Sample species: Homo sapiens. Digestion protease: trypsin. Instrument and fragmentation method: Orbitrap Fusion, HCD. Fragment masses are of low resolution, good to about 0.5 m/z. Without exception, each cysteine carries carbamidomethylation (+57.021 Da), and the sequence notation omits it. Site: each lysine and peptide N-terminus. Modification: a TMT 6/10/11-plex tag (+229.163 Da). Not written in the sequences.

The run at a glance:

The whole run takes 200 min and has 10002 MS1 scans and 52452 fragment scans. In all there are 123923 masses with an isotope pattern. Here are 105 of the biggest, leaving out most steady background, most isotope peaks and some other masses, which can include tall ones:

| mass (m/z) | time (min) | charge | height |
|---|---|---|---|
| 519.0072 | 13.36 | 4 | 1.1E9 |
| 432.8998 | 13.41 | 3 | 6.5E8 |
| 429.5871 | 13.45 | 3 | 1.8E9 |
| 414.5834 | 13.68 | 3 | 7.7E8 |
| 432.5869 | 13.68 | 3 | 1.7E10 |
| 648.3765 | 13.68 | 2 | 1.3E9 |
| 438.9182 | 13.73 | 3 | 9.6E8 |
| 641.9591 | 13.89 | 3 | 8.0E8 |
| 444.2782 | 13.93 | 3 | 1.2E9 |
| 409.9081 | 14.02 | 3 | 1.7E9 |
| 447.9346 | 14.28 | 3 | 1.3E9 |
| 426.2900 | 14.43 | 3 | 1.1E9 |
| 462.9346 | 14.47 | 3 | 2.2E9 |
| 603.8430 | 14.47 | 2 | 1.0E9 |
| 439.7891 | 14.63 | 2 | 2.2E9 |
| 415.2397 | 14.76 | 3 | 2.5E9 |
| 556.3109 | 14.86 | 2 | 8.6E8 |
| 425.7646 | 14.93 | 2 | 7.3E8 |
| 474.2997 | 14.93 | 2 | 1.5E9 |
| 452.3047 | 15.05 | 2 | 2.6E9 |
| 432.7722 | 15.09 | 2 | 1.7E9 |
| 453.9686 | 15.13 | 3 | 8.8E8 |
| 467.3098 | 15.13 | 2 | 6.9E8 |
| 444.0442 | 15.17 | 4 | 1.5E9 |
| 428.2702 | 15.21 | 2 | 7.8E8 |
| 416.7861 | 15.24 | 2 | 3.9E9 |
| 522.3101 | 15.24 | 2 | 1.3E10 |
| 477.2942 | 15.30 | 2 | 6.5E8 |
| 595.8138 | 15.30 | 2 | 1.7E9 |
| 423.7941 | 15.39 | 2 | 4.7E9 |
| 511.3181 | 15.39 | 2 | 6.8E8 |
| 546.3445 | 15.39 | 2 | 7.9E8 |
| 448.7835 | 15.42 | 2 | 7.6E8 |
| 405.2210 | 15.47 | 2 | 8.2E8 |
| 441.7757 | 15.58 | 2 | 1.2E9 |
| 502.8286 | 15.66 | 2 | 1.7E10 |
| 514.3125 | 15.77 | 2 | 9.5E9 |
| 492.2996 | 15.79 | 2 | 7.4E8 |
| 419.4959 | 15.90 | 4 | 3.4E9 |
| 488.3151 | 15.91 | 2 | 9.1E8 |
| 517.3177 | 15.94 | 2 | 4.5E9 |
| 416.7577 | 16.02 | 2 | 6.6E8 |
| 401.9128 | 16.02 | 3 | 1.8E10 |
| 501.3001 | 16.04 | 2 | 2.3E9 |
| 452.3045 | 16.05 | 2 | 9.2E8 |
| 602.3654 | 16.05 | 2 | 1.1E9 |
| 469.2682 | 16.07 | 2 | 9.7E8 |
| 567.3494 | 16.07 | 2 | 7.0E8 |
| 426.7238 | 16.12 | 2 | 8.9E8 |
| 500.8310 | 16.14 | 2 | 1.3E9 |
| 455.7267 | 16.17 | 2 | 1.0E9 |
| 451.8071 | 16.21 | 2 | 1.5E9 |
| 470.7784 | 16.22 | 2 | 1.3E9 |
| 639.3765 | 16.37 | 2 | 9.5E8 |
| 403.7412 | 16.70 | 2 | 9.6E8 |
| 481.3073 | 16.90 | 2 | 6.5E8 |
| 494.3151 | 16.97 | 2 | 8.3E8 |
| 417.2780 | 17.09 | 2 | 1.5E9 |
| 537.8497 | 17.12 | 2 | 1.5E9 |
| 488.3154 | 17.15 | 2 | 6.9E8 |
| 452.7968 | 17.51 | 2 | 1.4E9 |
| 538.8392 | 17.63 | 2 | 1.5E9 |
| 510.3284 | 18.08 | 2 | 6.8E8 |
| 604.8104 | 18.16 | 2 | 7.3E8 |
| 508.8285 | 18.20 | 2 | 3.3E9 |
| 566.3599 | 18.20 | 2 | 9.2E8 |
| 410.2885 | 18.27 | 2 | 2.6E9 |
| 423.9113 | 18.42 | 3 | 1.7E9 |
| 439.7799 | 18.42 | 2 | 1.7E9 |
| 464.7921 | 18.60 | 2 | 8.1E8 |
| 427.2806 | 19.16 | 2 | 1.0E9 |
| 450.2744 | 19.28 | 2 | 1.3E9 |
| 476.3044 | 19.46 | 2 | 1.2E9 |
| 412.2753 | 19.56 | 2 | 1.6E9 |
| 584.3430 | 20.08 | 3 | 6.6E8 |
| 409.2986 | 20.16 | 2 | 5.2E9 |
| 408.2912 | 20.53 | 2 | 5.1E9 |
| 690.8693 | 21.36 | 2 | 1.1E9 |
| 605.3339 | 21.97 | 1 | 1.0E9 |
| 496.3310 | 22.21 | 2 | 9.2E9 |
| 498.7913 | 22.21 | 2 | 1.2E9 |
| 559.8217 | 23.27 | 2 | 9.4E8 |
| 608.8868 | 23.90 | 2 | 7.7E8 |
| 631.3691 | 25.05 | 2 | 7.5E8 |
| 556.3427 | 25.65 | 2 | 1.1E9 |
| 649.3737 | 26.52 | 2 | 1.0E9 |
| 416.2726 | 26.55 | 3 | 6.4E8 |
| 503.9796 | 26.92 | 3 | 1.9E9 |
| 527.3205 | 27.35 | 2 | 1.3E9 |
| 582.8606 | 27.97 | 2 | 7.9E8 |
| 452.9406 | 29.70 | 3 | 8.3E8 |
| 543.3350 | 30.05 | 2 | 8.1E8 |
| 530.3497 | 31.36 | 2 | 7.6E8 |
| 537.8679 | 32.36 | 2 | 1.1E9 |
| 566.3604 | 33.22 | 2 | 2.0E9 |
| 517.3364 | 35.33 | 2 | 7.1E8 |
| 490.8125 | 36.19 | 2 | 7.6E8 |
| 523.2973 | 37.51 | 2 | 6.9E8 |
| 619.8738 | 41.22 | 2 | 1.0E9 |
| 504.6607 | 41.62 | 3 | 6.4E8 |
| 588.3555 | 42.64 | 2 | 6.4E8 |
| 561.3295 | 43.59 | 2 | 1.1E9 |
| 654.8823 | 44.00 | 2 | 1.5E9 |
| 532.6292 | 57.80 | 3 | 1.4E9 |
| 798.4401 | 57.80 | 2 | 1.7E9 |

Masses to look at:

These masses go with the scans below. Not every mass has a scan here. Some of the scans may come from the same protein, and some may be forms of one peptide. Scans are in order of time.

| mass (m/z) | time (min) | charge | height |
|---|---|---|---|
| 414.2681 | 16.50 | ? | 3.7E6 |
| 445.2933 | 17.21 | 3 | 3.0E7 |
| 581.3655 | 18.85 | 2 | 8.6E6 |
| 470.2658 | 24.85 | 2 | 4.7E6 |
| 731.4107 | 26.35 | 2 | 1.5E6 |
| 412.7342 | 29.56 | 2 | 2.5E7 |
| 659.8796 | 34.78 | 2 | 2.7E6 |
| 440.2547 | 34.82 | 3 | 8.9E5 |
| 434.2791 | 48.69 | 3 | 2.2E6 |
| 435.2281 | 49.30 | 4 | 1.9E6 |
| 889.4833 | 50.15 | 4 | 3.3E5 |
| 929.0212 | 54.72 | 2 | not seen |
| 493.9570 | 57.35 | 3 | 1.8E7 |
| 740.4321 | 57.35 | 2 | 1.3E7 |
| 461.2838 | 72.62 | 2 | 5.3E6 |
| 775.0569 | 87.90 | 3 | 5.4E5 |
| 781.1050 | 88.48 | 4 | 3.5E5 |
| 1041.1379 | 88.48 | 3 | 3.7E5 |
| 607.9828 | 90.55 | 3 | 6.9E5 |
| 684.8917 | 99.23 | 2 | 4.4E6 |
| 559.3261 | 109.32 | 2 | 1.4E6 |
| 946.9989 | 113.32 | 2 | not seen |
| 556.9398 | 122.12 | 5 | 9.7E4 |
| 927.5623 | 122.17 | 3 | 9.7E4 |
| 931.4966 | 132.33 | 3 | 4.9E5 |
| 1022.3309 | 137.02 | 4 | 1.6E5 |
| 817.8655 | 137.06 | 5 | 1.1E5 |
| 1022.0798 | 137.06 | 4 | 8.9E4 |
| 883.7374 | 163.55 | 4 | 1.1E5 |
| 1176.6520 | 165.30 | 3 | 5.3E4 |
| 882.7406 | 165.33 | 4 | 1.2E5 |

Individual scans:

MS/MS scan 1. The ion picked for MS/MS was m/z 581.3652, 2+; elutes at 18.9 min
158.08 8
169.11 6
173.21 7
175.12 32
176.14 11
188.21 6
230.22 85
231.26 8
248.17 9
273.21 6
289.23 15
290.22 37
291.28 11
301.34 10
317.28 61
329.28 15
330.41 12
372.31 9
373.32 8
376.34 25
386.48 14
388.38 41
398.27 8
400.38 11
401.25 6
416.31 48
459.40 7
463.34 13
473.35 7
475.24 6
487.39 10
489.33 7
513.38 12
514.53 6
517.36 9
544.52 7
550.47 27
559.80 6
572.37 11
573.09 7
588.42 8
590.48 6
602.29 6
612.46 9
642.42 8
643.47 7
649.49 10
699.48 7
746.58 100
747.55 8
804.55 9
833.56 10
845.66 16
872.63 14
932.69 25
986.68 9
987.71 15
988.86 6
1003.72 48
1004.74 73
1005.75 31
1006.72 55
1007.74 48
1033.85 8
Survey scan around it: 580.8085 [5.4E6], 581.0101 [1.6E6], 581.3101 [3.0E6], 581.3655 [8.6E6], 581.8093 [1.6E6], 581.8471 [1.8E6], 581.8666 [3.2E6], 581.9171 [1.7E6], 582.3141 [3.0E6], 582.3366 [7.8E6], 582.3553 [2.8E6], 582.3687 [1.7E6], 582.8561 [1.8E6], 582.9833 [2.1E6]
Interpreted peaks: 376.34: y1, 463.34: y2, 550.47: y3, 649.49: y4, 746.58: y5, 845.66: y6, 317.28: b1, 416.31: b2, 513.38: b3, 612.46: b4, 699.48: b5, 398.27: b2-H2O, 289.23: a1, 388.38: a2, 572.37: parent-H2O 2+, 747.55: y5 13C
Possible sequences:
1) SVPVSSK, very strong

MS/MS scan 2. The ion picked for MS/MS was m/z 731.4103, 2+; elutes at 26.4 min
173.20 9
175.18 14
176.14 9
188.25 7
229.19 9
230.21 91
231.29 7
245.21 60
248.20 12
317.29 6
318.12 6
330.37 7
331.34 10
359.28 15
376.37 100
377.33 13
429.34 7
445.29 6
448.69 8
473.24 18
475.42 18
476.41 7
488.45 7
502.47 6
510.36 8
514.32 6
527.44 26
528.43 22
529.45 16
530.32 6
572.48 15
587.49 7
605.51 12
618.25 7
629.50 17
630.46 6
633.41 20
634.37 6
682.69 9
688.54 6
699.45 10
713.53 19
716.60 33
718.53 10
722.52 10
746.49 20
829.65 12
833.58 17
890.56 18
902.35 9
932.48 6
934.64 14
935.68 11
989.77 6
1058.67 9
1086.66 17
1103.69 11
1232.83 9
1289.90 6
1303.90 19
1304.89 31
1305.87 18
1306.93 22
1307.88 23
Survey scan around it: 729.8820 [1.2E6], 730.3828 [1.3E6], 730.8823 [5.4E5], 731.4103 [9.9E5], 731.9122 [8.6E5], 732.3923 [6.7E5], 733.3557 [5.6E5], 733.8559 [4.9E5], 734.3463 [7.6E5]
Interpreted peaks: 376.37: y1, 475.42: y2, 572.48: y3, 629.50: y4, 716.60: y5, 829.65: y6, 989.77: y7, 1103.69: y8, 359.28: b1, 473.24: b2, 633.41: b3, 746.49: b4, 833.58: b5, 890.56: b6, 1086.66: b8, 699.45: y5-NH3, 331.34: a1, 445.29: a2, 605.51: a3, 1058.67: a8, 722.52: parent-H2O 2+, 377.33: y1 13C, 476.41: y2 13C, 630.46: y4 13C, 634.37: b3 13C
Possible sequences:
1) ENCISGPVK, very strong

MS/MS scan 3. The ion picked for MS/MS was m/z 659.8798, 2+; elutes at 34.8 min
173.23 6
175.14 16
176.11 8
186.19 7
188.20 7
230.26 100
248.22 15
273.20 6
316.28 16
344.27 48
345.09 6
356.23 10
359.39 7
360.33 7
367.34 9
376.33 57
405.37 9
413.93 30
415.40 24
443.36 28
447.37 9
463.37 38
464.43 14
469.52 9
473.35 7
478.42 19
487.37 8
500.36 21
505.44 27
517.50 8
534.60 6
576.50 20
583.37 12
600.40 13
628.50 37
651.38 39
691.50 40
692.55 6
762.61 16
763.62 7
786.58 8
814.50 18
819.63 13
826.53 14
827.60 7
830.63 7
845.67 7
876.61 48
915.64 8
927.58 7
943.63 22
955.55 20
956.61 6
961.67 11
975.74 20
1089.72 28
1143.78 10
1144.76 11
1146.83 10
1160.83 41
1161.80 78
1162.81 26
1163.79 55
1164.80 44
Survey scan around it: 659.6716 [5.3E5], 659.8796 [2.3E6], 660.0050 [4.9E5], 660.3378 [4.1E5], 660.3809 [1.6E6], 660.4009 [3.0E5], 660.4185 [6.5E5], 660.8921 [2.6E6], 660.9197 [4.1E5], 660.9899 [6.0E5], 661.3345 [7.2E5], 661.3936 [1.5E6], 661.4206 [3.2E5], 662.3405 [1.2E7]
Interpreted peaks: 376.33: y1, 505.44: y2, 691.50: y3, 819.63: y4, 876.61: y5, 975.74: y6, 344.27: b1, 443.36: b2, 500.36: b3, 628.50: b4, 814.50: b5, 943.63: b6, 359.39: y1-NH3, 487.37: y2-H2O, 316.28: a1, 415.40: a2, 786.58: a5, 915.64: a6, 692.55: y3 13C
Possible sequences:
1) NVGQWEK, very strong

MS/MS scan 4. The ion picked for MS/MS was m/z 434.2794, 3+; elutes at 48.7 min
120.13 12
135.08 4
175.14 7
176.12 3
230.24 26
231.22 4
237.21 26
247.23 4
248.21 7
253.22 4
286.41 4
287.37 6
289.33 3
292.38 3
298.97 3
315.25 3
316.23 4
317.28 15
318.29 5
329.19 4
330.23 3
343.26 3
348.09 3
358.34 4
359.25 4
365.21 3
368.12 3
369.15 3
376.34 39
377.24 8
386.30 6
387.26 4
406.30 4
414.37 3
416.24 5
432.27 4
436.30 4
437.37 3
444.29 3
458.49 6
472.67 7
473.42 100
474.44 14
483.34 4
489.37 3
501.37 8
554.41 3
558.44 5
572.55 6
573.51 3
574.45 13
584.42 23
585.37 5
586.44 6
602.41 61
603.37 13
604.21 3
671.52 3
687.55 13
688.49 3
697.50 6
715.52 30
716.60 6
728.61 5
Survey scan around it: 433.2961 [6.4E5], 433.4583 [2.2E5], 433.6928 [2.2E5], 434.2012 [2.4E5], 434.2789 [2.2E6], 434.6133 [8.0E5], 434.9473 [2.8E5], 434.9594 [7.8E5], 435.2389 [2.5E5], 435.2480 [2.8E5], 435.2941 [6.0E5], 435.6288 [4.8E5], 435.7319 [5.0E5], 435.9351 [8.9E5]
Interpreted peaks: 376.34: y1, 473.42: y2, 237.21: y2 2+, 586.44: y3, 317.28: b1, 414.37: b2, 501.37: b3, 602.41: b4, 715.52: b5, 483.34: b3-H2O, 584.42: b4-H2O, 386.30: a2, 574.45: a4, 377.24: y1 13C, 474.44: y2 13C, 585.37: b4-H2O 13C, 603.37: b4 13C, 716.60: b5 13C
Possible sequences:
1) SPSTLLPK, strong

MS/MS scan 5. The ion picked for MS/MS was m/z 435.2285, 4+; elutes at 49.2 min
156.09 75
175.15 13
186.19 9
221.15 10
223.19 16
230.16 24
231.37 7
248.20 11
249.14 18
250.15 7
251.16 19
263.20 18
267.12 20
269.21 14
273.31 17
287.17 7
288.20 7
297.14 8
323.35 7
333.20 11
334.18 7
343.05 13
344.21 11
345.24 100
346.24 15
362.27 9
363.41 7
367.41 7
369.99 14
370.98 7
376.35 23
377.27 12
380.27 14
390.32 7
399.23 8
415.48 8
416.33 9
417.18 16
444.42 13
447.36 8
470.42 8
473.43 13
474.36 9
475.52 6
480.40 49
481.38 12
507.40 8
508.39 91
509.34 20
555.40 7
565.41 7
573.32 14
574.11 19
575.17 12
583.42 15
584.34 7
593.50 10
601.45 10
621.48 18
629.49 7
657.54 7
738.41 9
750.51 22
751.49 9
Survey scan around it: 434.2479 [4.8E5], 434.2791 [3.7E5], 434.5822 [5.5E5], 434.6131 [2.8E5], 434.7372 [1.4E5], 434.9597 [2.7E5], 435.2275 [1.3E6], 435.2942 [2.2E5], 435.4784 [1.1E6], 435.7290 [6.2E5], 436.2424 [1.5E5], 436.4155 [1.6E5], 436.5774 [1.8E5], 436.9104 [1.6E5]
Interpreted peaks: 156.09: y1, 269.21: y2, 416.33: y3, 601.45: y5, 738.41: y6, 369.99: y6 2+, 345.24: b1, 508.39: b2, 621.48: b3, 750.51: b4, 444.42: b5 2+, 583.42: y5-H2O, 480.40: a2, 593.50: a3, 509.34: b2 13C, 751.49: b4 13C
Possible sequences:
1) DYIEHLHGQFLH, very strong

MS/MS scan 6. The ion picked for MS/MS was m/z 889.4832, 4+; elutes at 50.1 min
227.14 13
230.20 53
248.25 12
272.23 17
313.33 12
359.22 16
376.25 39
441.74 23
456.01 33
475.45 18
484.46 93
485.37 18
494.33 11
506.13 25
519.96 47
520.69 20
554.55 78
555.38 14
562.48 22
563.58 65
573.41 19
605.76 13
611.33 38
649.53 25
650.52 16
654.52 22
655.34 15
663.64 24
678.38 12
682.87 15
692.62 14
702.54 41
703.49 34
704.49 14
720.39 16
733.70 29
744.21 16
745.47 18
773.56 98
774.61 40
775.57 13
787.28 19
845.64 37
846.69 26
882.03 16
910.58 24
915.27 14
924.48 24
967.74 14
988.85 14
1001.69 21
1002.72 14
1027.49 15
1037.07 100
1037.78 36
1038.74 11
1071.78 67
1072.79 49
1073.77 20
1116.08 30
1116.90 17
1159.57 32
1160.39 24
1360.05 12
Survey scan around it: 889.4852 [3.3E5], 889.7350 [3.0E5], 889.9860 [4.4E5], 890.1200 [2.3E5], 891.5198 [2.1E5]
Interpreted peaks: 376.25: y1, 475.45: y2, 562.48: y3, 649.53: y4, 845.64: y6, 1071.78: y8, 787.28: y11 2+, 1037.07: y16 2+, 1116.08: y18 2+, 1159.57: y19 2+, 359.22: b1, 573.41: b3, 702.54: b4, 773.56: b5, 910.58: b6, 456.01: b6 2+, 967.74: b7, 484.46: b7 2+, 519.96: b8 2+, 563.58: b9 2+, 663.64: b11 2+, 882.03: b16-H2O 2+, 774.61: b5 13C, 1072.79: y8 13C
Possible sequences:
1) ETLEAHGASISGTPEATTSGKPEPVSSVK, very strong

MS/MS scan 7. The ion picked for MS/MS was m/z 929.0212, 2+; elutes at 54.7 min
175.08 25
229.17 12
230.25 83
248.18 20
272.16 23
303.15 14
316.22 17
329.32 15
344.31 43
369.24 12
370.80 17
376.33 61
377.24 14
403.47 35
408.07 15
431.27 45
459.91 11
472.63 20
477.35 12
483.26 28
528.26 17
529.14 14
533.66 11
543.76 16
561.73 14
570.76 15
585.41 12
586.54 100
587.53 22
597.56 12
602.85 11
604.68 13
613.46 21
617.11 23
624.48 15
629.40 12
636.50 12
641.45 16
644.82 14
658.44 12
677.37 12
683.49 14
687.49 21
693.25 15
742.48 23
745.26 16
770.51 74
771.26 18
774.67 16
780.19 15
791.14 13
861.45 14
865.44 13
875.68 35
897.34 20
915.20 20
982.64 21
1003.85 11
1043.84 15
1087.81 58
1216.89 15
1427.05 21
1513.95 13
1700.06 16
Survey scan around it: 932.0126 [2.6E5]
Interpreted peaks: 376.33: y1, 586.54: y3, 687.49: y4, 774.67: y5, 875.68: y6, 1087.81: y8, 1216.89: y9, 1513.95: y12, 344.31: b1, 431.27: b2, 528.26: b3, 641.45: b4, 770.51: b5, 982.64: b7, 624.48: b4-NH3, 316.22: a1, 403.47: a2, 613.46: a4, 742.48: a5, 377.24: y1 13C, 587.53: y3 13C
Possible sequences:
1) NSPLEPDTSTPLK, very strong

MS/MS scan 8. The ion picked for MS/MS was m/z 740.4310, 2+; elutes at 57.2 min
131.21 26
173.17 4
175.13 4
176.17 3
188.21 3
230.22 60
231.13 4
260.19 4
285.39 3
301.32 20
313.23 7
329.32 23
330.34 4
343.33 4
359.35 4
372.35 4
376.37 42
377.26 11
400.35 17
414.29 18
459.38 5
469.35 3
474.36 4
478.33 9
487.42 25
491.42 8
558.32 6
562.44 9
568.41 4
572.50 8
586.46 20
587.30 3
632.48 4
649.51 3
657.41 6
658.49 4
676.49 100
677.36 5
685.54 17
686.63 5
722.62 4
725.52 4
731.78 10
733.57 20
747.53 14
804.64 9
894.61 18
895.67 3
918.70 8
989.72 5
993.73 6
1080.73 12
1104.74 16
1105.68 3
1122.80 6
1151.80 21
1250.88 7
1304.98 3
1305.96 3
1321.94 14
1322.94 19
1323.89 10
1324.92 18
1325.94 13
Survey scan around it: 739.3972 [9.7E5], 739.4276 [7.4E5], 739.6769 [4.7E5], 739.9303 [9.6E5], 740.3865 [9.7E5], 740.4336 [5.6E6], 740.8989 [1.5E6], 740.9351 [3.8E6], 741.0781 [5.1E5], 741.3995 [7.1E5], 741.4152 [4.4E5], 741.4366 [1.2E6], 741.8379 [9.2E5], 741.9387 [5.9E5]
Interpreted peaks: 376.37: y1, 491.42: y2, 562.44: y3, 676.49: y4, 747.53: y5, 894.61: y6, 993.73: y7, 1080.73: y8, 1151.80: y9, 329.32: b1, 400.35: b2, 487.42: b3, 586.46: b4, 733.57: b5, 804.64: b6, 918.70: b7, 989.72: b8, 1104.74: b9, 359.35: y1-NH3, 474.36: y2-NH3, 469.35: b3-H2O, 568.41: b4-H2O, 301.32: a1, 372.35: a2, 459.38: a3, 731.78: parent-H2O 2+, 377.26: y1 13C, 587.30: b4 13C, 677.36: y4 13C, 895.67: y6 13C, 1105.68: b9 13C
Possible sequences:
1) VASVFANADK, very strong

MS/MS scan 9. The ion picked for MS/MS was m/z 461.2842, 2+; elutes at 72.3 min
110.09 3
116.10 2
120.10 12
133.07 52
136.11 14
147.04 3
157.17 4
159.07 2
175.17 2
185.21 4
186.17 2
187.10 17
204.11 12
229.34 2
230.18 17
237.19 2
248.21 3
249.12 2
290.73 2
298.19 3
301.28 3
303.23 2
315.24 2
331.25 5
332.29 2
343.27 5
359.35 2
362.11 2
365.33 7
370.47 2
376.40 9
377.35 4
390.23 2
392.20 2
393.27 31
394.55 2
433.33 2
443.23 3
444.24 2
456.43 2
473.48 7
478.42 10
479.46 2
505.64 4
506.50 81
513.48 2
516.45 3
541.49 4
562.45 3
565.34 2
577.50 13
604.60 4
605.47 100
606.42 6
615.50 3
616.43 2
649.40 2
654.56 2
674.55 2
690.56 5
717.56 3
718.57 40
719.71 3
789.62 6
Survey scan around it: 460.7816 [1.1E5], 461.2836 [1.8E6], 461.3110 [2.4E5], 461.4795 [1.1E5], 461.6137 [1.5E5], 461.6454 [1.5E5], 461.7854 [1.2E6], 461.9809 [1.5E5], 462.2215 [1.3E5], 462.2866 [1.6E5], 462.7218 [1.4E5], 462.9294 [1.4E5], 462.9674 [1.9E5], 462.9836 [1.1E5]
Interpreted peaks: -
Possible sequences: unidentified

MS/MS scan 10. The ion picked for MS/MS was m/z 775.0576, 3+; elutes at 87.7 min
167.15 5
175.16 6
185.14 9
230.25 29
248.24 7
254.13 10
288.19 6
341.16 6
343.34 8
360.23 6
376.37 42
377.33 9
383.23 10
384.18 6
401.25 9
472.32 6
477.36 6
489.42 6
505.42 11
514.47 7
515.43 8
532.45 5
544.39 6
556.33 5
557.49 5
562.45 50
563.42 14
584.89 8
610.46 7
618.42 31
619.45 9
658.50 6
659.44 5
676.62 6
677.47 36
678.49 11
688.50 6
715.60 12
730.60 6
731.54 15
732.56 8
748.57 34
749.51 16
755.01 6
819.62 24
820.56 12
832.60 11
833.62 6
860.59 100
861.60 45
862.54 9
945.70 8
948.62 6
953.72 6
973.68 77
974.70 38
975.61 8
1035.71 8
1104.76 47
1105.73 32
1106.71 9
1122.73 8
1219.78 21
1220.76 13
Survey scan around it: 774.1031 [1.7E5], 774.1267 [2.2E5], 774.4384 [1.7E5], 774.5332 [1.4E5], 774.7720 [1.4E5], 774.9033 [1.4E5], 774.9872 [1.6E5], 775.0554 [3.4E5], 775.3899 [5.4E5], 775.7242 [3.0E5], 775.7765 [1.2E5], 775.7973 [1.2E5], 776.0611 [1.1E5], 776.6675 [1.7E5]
Interpreted peaks: 376.37: y1, 505.42: y2, 562.45: y3, 677.47: y4, 748.57: y5, 819.62: y6, 948.62: y7, 1035.71: y8, 1122.73: y9, 1219.78: y10, 610.46: y10 2+, 343.34: b1, 618.42: b3, 731.54: b4, 860.59: b5, 973.68: b6, 1104.76: b7, 688.50: b10 2+, 544.39: y3-H2O, 730.60: y5-H2O, 832.60: a5, 945.70: a6, 377.33: y1 13C, 563.42: y3 13C, 619.45: b3 13C, 678.49: y4 13C, 749.51: y5 13C, 820.56: y6 13C, 861.60: b5 13C, 1105.73: b7 13C, 1220.76: y10 13C
Possible sequences:
1) LCDLEIMPSSEAADGEK, very strong

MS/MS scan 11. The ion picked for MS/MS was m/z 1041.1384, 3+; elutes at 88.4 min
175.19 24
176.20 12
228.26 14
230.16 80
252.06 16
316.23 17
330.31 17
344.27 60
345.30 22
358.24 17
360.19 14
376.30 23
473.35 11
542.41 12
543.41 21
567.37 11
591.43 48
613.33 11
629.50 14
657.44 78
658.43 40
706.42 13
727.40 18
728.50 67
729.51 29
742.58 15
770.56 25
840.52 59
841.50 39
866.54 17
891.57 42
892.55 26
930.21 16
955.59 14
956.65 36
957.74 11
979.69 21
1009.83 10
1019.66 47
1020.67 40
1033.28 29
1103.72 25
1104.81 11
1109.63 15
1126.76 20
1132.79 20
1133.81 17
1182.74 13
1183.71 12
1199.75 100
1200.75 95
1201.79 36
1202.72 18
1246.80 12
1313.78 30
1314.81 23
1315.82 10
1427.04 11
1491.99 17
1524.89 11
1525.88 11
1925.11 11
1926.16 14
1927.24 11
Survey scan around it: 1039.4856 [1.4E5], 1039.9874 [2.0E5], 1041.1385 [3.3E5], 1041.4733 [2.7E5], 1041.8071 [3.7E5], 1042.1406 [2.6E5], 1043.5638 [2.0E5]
Interpreted peaks: 175.19: y1, 567.37: y5, 727.40: y6, 840.52: y7, 955.59: y8, 1199.75: y10, 344.27: b1, 542.41: b3, 657.44: b4, 728.50: b5, 891.57: b6, 1019.66: b7, 1246.80: b9, 1524.89: b11, 1182.74: y10-NH3, 316.23: a1, 629.50: a4, 1132.79: b8 or b17-H2O 2+, 1313.78: y11 or b20 2+, 658.43: b4 13C, 729.51: b5 13C, 841.50: y7 13C, 892.55: b6 13C, 1183.71: y10-NH3 13C, 1200.75: y10 13C, 1525.88: b11 13C
Possible sequences:
1) NPTDAYQLNYDM(+15.99)HNPFDICAASYR, very strong

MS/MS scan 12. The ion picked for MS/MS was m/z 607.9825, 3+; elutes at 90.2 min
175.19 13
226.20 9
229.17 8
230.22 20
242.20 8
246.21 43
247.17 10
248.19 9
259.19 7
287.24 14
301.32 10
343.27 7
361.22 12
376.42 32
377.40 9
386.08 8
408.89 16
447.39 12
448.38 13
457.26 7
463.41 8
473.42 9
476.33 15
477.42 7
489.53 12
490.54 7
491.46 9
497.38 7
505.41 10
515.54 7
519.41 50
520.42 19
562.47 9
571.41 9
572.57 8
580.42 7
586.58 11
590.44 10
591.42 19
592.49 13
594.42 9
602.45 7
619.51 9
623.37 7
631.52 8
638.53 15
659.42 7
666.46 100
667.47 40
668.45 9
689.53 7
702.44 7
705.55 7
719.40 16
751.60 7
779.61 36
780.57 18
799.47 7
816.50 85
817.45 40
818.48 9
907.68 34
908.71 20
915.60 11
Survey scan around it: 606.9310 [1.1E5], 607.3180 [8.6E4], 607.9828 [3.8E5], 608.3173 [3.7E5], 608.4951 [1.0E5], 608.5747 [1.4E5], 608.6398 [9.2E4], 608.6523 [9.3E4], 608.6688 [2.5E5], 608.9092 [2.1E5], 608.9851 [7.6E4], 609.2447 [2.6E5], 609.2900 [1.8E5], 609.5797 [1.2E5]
Interpreted peaks: 175.19: y1, 246.21: y2, 361.22: y3, 476.33: y4, 591.42: y5, 719.40: y6, 816.50: y7, 408.89: y7 2+, 915.60: y8, 301.32: b1, 448.38: b2, 519.41: b3, 666.46: b4, 779.61: b5, 907.68: b6, 229.17: y2-NH3, 343.27: y3-H2O, 702.44: y6-NH3, 799.47: y7-NH3, 491.46: a3, 751.60: a5, 520.42: b3 13C, 667.47: b4 13C, 780.57: b5 13C, 817.45: y7 13C, 908.71: b6 13C
Possible sequences:
1) AFAFIQVPQDDDAR, very strong

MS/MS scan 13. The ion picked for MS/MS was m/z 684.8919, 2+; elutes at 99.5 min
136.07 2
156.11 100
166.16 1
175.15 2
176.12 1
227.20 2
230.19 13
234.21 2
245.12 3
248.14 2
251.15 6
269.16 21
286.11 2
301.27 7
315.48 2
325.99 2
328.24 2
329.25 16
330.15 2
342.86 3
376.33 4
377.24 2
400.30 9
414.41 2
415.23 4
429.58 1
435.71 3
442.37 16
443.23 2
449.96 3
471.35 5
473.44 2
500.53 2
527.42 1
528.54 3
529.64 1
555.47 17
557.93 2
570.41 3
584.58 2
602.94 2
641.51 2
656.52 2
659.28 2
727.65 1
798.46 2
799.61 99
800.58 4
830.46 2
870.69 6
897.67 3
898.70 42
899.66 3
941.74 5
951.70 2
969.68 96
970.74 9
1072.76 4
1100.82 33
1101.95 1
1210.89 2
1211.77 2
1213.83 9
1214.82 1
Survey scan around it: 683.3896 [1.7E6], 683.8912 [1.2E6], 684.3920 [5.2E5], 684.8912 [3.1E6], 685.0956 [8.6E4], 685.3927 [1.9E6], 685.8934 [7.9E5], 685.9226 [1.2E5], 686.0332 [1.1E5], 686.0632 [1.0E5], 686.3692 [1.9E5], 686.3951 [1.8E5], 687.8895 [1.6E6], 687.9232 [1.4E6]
Interpreted peaks: -
Possible sequences: no peptide assigned

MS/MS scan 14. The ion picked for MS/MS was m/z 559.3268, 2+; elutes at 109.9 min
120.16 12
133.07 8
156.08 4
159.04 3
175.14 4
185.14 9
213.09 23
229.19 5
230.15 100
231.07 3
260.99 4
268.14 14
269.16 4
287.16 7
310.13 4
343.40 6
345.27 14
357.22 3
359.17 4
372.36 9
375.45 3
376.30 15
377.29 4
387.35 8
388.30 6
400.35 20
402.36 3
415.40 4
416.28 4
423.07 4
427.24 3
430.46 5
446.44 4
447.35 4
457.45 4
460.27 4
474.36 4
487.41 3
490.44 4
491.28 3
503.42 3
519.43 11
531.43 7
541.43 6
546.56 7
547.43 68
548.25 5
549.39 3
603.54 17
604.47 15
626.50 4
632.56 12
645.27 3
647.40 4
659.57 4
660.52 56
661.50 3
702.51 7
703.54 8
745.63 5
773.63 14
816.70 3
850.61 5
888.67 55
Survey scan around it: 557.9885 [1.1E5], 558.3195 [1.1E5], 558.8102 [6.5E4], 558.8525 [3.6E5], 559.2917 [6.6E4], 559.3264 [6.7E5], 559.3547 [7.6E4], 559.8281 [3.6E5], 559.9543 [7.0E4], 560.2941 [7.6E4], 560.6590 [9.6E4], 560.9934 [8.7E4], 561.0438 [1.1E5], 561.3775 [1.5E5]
Interpreted peaks: 133.07: y1, 230.15: y2, 345.27: y3, 400.35: b2, 547.43: b3, 660.52: b4, 773.63: b5, 888.67: b6, 213.09: y2-NH3, 372.36: a2, 519.43: a3, 632.56: a4, 745.63: a5, 120.16: immonium F, 548.25: b3 13C, 661.50: b4 13C
Possible sequences:
1) GLFIIDPN, very strong

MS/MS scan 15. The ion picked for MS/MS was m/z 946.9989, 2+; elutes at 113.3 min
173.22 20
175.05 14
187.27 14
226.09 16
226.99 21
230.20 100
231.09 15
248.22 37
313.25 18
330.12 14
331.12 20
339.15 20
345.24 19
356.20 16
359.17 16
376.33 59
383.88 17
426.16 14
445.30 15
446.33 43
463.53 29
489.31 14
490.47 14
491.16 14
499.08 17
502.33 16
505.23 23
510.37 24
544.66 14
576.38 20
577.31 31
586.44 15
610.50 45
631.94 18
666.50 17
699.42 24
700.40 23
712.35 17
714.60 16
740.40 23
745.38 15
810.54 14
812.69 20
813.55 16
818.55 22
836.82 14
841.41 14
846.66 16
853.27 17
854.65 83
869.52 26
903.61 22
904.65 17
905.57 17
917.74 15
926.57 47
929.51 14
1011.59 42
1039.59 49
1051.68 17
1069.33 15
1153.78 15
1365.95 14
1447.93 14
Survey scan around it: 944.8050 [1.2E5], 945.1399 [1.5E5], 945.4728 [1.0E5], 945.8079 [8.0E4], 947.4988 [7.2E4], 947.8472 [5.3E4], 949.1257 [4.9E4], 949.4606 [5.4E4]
Interpreted peaks: 376.33: y1, 463.53: y2, 610.50: y3, 854.65: y5, 1153.78: y8, 1447.93: y10, 446.33: b2, 577.31: b3, 740.40: b4, 869.52: b5, 926.57: b6, 1039.59: b7, 712.35: a4, 841.41: a5, 1011.59: a7
Possible sequences:
1) TDMYEGLPFFSK, very strong

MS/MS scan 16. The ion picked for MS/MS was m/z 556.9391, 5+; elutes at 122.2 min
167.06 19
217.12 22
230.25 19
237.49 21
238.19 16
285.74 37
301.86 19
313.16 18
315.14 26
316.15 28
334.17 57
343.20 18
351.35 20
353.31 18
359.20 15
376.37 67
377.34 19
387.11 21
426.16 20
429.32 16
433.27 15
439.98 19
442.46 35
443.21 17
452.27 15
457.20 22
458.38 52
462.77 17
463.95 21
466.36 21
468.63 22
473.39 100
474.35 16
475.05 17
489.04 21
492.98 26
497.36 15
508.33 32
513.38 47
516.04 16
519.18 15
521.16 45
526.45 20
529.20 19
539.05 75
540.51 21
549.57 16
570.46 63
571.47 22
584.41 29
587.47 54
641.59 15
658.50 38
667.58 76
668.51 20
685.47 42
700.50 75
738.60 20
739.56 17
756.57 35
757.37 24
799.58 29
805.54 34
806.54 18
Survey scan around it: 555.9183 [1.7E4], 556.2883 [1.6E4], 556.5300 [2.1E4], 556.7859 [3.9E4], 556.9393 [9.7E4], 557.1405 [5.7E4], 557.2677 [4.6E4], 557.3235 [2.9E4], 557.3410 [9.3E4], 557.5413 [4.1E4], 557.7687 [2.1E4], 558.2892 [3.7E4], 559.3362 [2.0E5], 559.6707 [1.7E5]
Interpreted peaks: 376.37: y1, 473.39: y2, 570.46: y3, 285.74: y3 2+, 667.58: y4, 738.60: y5, 442.46: b2, 513.38: b3, 584.41: b4, 685.47: b5, 756.57: b6, 377.34: y1 13C, 474.35: y2 13C, 571.47: y3 13C, 668.51: y4 13C
Possible sequences:
1) VLAATAPTPGIPILQSVPSAPPPK, strong

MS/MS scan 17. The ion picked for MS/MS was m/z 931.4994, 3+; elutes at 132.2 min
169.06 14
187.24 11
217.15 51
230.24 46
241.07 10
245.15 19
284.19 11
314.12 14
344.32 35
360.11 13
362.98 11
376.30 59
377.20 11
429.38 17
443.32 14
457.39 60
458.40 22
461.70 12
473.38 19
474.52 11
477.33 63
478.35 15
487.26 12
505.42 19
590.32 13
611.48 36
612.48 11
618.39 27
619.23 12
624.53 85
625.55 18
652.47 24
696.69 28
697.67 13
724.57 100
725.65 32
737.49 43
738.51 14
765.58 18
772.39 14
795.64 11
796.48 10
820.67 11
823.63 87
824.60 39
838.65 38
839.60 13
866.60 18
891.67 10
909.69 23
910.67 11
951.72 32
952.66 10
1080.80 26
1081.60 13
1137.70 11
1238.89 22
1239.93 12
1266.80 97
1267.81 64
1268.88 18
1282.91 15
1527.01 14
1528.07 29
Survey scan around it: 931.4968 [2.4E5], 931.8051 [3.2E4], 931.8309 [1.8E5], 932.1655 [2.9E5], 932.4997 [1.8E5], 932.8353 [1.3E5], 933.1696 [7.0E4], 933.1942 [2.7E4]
Interpreted peaks: 376.30: y1, 477.33: y2, 624.53: y3, 737.49: y4, 838.65: y5, 909.69: y6, 1282.91: y9, 1527.01: y11, 344.32: b1, 457.39: b2, 611.48: b4, 724.57: b5, 362.98: b5 2+, 823.63: b6, 951.72: b7, 1080.80: b8, 1137.70: b9, 1266.80: b10, 891.67: y6-H2O, 429.38: a2, 795.64: a6, 377.20: y1 13C, 458.40: b2 13C, 478.35: y2 13C, 612.48: b4 13C, 625.55: y3 13C, 725.65: b5 13C, 738.51: y4 13C, 824.60: b6 13C, 839.60: y5 13C, 910.67: y6 13C, 952.66: b7 13C, 1267.81: b10 13C
Possible sequences:
1) NLPGLVQEGEPFS(+27.99)EEATLFTK, strong

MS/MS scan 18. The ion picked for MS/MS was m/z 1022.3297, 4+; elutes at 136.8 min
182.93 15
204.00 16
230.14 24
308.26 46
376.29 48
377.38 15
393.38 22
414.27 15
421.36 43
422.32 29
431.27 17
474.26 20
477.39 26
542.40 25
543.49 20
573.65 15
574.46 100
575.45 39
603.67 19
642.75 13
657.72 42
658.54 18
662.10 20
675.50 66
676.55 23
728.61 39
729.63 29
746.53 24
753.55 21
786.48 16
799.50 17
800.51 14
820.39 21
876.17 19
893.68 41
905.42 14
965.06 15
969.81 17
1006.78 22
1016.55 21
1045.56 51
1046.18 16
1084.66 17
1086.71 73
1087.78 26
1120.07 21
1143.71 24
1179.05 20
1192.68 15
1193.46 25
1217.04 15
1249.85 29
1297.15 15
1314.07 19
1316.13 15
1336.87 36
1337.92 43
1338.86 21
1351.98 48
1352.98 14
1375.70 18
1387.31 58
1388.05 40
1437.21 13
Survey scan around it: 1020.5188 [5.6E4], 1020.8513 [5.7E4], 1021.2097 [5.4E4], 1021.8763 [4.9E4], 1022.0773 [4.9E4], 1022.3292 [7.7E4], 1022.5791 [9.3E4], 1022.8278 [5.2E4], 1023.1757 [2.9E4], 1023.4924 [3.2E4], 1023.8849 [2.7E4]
Interpreted peaks: 376.29: y1, 477.39: y2, 574.46: y3, 675.50: y4, 746.53: y5, 893.68: y6, 1006.78: y7, 1217.04: y9, 1314.07: y10, 657.72: y10 2+, 1375.70: y22 2+, 414.27: b2, 542.40: b4, 728.61: b5, 799.50: b6, 1086.71: b9, 1249.85: b10, 1336.87: b11, 1045.56: b16 2+, 1192.68: b19 2+, 1084.66: b17-H2O 2+, 377.38: y1 13C, 575.45: y3 13C, 676.55: y4 13C, 1087.78: b9 13C
Possible sequences:
1) LAGAWASEAYSPQGLKPVVSTEAPPIIFATPTK isolated at M+1, moderate
2) LAGAWASEAYSPQ(+0.98)GLKPVVSTEAPPIIFATPTK, very weak
Either deamidation, or the instrument picked a heavier isotope.

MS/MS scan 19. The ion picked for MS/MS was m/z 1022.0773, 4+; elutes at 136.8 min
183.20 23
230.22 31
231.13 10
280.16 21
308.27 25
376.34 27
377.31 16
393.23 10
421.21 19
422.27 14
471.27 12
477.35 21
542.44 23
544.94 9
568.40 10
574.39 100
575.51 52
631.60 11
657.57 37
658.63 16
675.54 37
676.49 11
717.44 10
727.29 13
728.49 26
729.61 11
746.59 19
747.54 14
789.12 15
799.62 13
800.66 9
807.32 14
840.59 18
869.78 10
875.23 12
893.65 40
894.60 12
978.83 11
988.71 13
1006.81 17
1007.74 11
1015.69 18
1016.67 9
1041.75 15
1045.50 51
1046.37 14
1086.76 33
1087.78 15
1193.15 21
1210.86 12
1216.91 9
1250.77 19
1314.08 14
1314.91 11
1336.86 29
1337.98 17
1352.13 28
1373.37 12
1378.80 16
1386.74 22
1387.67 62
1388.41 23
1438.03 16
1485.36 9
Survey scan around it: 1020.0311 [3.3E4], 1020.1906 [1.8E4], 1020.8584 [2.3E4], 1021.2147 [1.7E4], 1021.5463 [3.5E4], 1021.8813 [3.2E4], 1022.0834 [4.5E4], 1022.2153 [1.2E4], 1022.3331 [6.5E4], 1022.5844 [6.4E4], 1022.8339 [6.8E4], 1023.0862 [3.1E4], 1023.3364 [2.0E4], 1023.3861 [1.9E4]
Interpreted peaks: 376.34: y1, 477.35: y2, 574.39: y3, 675.54: y4, 746.59: y5, 893.65: y6, 1006.81: y7, 1216.91: y9, 657.57: y10 2+, 471.27: b3, 542.44: b4, 728.49: b5, 799.62: b6, 1015.69: b8, 1086.76: b9, 1336.86: b11, 1045.50: b16 2+, 1386.74: b23 2+, 988.71: y7-H2O, 676.49: y4 13C, 729.61: b5 13C, 894.60: y6 13C, 1007.74: y7 13C, 1016.67: b8 13C, 1087.78: b9 13C, 1337.98: b11 13C
Possible sequences:
1) LAGAWASEAYSPQGLKPVVSTEAPPIIFATPTK, very strong

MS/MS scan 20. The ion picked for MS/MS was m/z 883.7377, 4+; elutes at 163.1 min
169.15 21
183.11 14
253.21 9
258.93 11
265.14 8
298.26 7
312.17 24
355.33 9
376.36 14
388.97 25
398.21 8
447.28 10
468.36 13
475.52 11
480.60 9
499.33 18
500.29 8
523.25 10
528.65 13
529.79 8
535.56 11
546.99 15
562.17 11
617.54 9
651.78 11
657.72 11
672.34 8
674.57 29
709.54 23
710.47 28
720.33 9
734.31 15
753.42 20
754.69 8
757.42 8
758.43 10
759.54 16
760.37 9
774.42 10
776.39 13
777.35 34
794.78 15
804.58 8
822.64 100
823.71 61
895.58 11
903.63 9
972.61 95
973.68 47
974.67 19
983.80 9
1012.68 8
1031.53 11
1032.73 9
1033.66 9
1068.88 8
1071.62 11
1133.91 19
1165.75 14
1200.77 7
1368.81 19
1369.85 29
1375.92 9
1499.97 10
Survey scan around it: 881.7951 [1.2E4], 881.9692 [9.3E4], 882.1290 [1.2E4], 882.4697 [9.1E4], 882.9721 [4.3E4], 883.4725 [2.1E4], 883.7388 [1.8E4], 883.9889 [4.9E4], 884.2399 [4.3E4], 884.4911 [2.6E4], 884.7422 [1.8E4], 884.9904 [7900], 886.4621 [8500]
Interpreted peaks: 183.11: y2 2+, 776.39: y6, 388.97: y6 2+, 972.61: y8, 1071.62: y9, 1200.77: y10, 1368.81: y12, 499.33: b3, 709.54: b5, 822.64: b6, 1133.91: b9, 758.43: y6-H2O, 804.58: b6-H2O, 1369.85: b25-H2O 2+, 500.29: b3 13C, 823.71: b6 13C, 973.68: y8 13C
Possible sequences:
1) LGVPLLPLTPAIYTGAVEEPAEVPVPEQGW(+3.99)R, very weak

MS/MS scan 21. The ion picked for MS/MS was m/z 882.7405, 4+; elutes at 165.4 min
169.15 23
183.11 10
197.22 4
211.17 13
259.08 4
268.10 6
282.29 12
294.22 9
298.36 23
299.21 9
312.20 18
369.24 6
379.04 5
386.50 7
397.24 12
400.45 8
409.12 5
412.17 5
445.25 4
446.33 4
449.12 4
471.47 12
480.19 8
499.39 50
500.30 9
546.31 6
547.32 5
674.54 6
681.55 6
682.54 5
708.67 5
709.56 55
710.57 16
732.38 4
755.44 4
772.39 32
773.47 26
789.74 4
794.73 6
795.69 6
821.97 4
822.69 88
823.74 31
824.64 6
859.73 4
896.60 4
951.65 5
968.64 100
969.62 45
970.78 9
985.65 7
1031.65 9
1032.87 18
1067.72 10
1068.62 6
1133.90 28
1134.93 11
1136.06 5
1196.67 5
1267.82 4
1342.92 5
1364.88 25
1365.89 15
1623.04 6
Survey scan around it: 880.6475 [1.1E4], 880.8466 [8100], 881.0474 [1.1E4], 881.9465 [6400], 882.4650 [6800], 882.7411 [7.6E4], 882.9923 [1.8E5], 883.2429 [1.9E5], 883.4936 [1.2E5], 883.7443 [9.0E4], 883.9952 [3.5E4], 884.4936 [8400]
Interpreted peaks: 546.31: y4, 772.39: y6, 968.64: y8, 1067.72: y9, 1196.67: y10, 1267.82: y11, 1364.88: y12, 1623.04: y14, 400.45: b2, 499.39: b3, 709.56: b5, 822.69: b6, 1032.87: b8, 1133.90: b9, 755.44: y6-NH3, 951.65: y8-NH3, 859.73: b15-H2O 2+, 471.47: a3, 794.73: a6, 500.30: b3 13C, 710.57: b5 13C, 823.74: b6 13C, 969.62: y8 13C, 1068.62: y9 13C, 1134.93: b9 13C, 1365.89: y12 13C
Possible sequences:
1) LGVPLLPLTPAIYTGAVEEPAEVPVPEQGWR, very strong

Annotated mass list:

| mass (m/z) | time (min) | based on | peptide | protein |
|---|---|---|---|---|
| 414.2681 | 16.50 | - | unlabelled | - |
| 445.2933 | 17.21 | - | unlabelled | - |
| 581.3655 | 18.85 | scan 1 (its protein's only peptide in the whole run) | SVPVSSK | CENPC (rests on one peptide) |
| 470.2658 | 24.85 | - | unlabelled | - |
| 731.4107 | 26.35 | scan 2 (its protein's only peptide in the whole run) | ENCISGPVK | AURKA (rests on one peptide) |
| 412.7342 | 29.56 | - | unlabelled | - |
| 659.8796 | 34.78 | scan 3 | NVGQWEK | HSD11B2 |
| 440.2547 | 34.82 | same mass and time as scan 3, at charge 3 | NVGQWEK | HSD11B2 |
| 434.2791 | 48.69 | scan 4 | SPSTLLPK | - |
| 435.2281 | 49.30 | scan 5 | DYIEHLHGQFLH | HSD11B2 |
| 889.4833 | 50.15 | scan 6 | ETLEAHGASISGTPEATTSGKPEPVSSVK | GPRIN1 |
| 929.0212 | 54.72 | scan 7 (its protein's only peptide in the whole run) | NSPLEPDTSTPLK | KAT6A (rests on one peptide) |
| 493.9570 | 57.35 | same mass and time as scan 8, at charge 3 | VASVFANADK | PBRM1 |
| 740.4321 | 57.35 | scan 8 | VASVFANADK | PBRM1 |
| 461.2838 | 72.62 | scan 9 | unlabelled | - |
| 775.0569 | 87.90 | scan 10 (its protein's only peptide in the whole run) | LCDLEIMPSSEAADGEK | GCC1 (rests on one peptide) |
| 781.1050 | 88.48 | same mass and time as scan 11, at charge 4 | NPTDAYQLNYDM(+15.99)HNPFDICAASYR | COPA |
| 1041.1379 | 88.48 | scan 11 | NPTDAYQLNYDM(+15.99)HNPFDICAASYR | COPA |
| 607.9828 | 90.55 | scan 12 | AFAFIQVPQDDDAR | SND1 |
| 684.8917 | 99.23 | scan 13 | unlabelled | - |
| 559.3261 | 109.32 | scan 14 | GLFIIDPN | PRDX3 |
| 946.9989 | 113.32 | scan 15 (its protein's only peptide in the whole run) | TDMYEGLPFFSK | PNPLA8 (rests on one peptide) |
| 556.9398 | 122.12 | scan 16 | VLAATAPTPGIPILQSVPSAPPPK | CIC |
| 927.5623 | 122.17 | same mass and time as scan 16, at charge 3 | VLAATAPTPGIPILQSVPSAPPPK | CIC |
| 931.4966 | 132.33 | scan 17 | NLPGLVQEGEPFS(+27.99)EEATLFTK | SND1 |
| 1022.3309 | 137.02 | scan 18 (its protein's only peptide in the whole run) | LAGAWASEAYSPQGLKPVVSTEAPPIIFATPTK isolated at M+1 (uncertain) | COX7A2L (rests on one peptide) |
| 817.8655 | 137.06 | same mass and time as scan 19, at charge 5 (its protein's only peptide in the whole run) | LAGAWASEAYSPQGLKPVVSTEAPPIIFATPTK | COX7A2L (rests on one peptide) |
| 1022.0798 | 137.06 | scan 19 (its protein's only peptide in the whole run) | LAGAWASEAYSPQGLKPVVSTEAPPIIFATPTK | COX7A2L (rests on one peptide) |
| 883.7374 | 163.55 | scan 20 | LGVPLLPLTPAIYTGAVEEPAEVPVPEQGW(+3.99)R (only a guess) | ACSF3, if the peptide is right |
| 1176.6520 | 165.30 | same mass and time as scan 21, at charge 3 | LGVPLLPLTPAIYTGAVEEPAEVPVPEQGWR | ACSF3 |
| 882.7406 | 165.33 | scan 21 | LGVPLLPLTPAIYTGAVEEPAEVPVPEQGWR | ACSF3 |

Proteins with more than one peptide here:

- Scans 3 and 5: 2 peptides of 11-beta-hydroxysteroid dehydrogenase type 2 (HSD11B2, P80365). These scans cover residues 272-278 and 298-309 of its 405 residues.
- Scans 12 and 17: 2 peptides of Staphylococcal nuclease domain-containing protein 1 (SND1, Q7KZF4). These scans cover residues 566-586 and 797-810 of its 910 residues.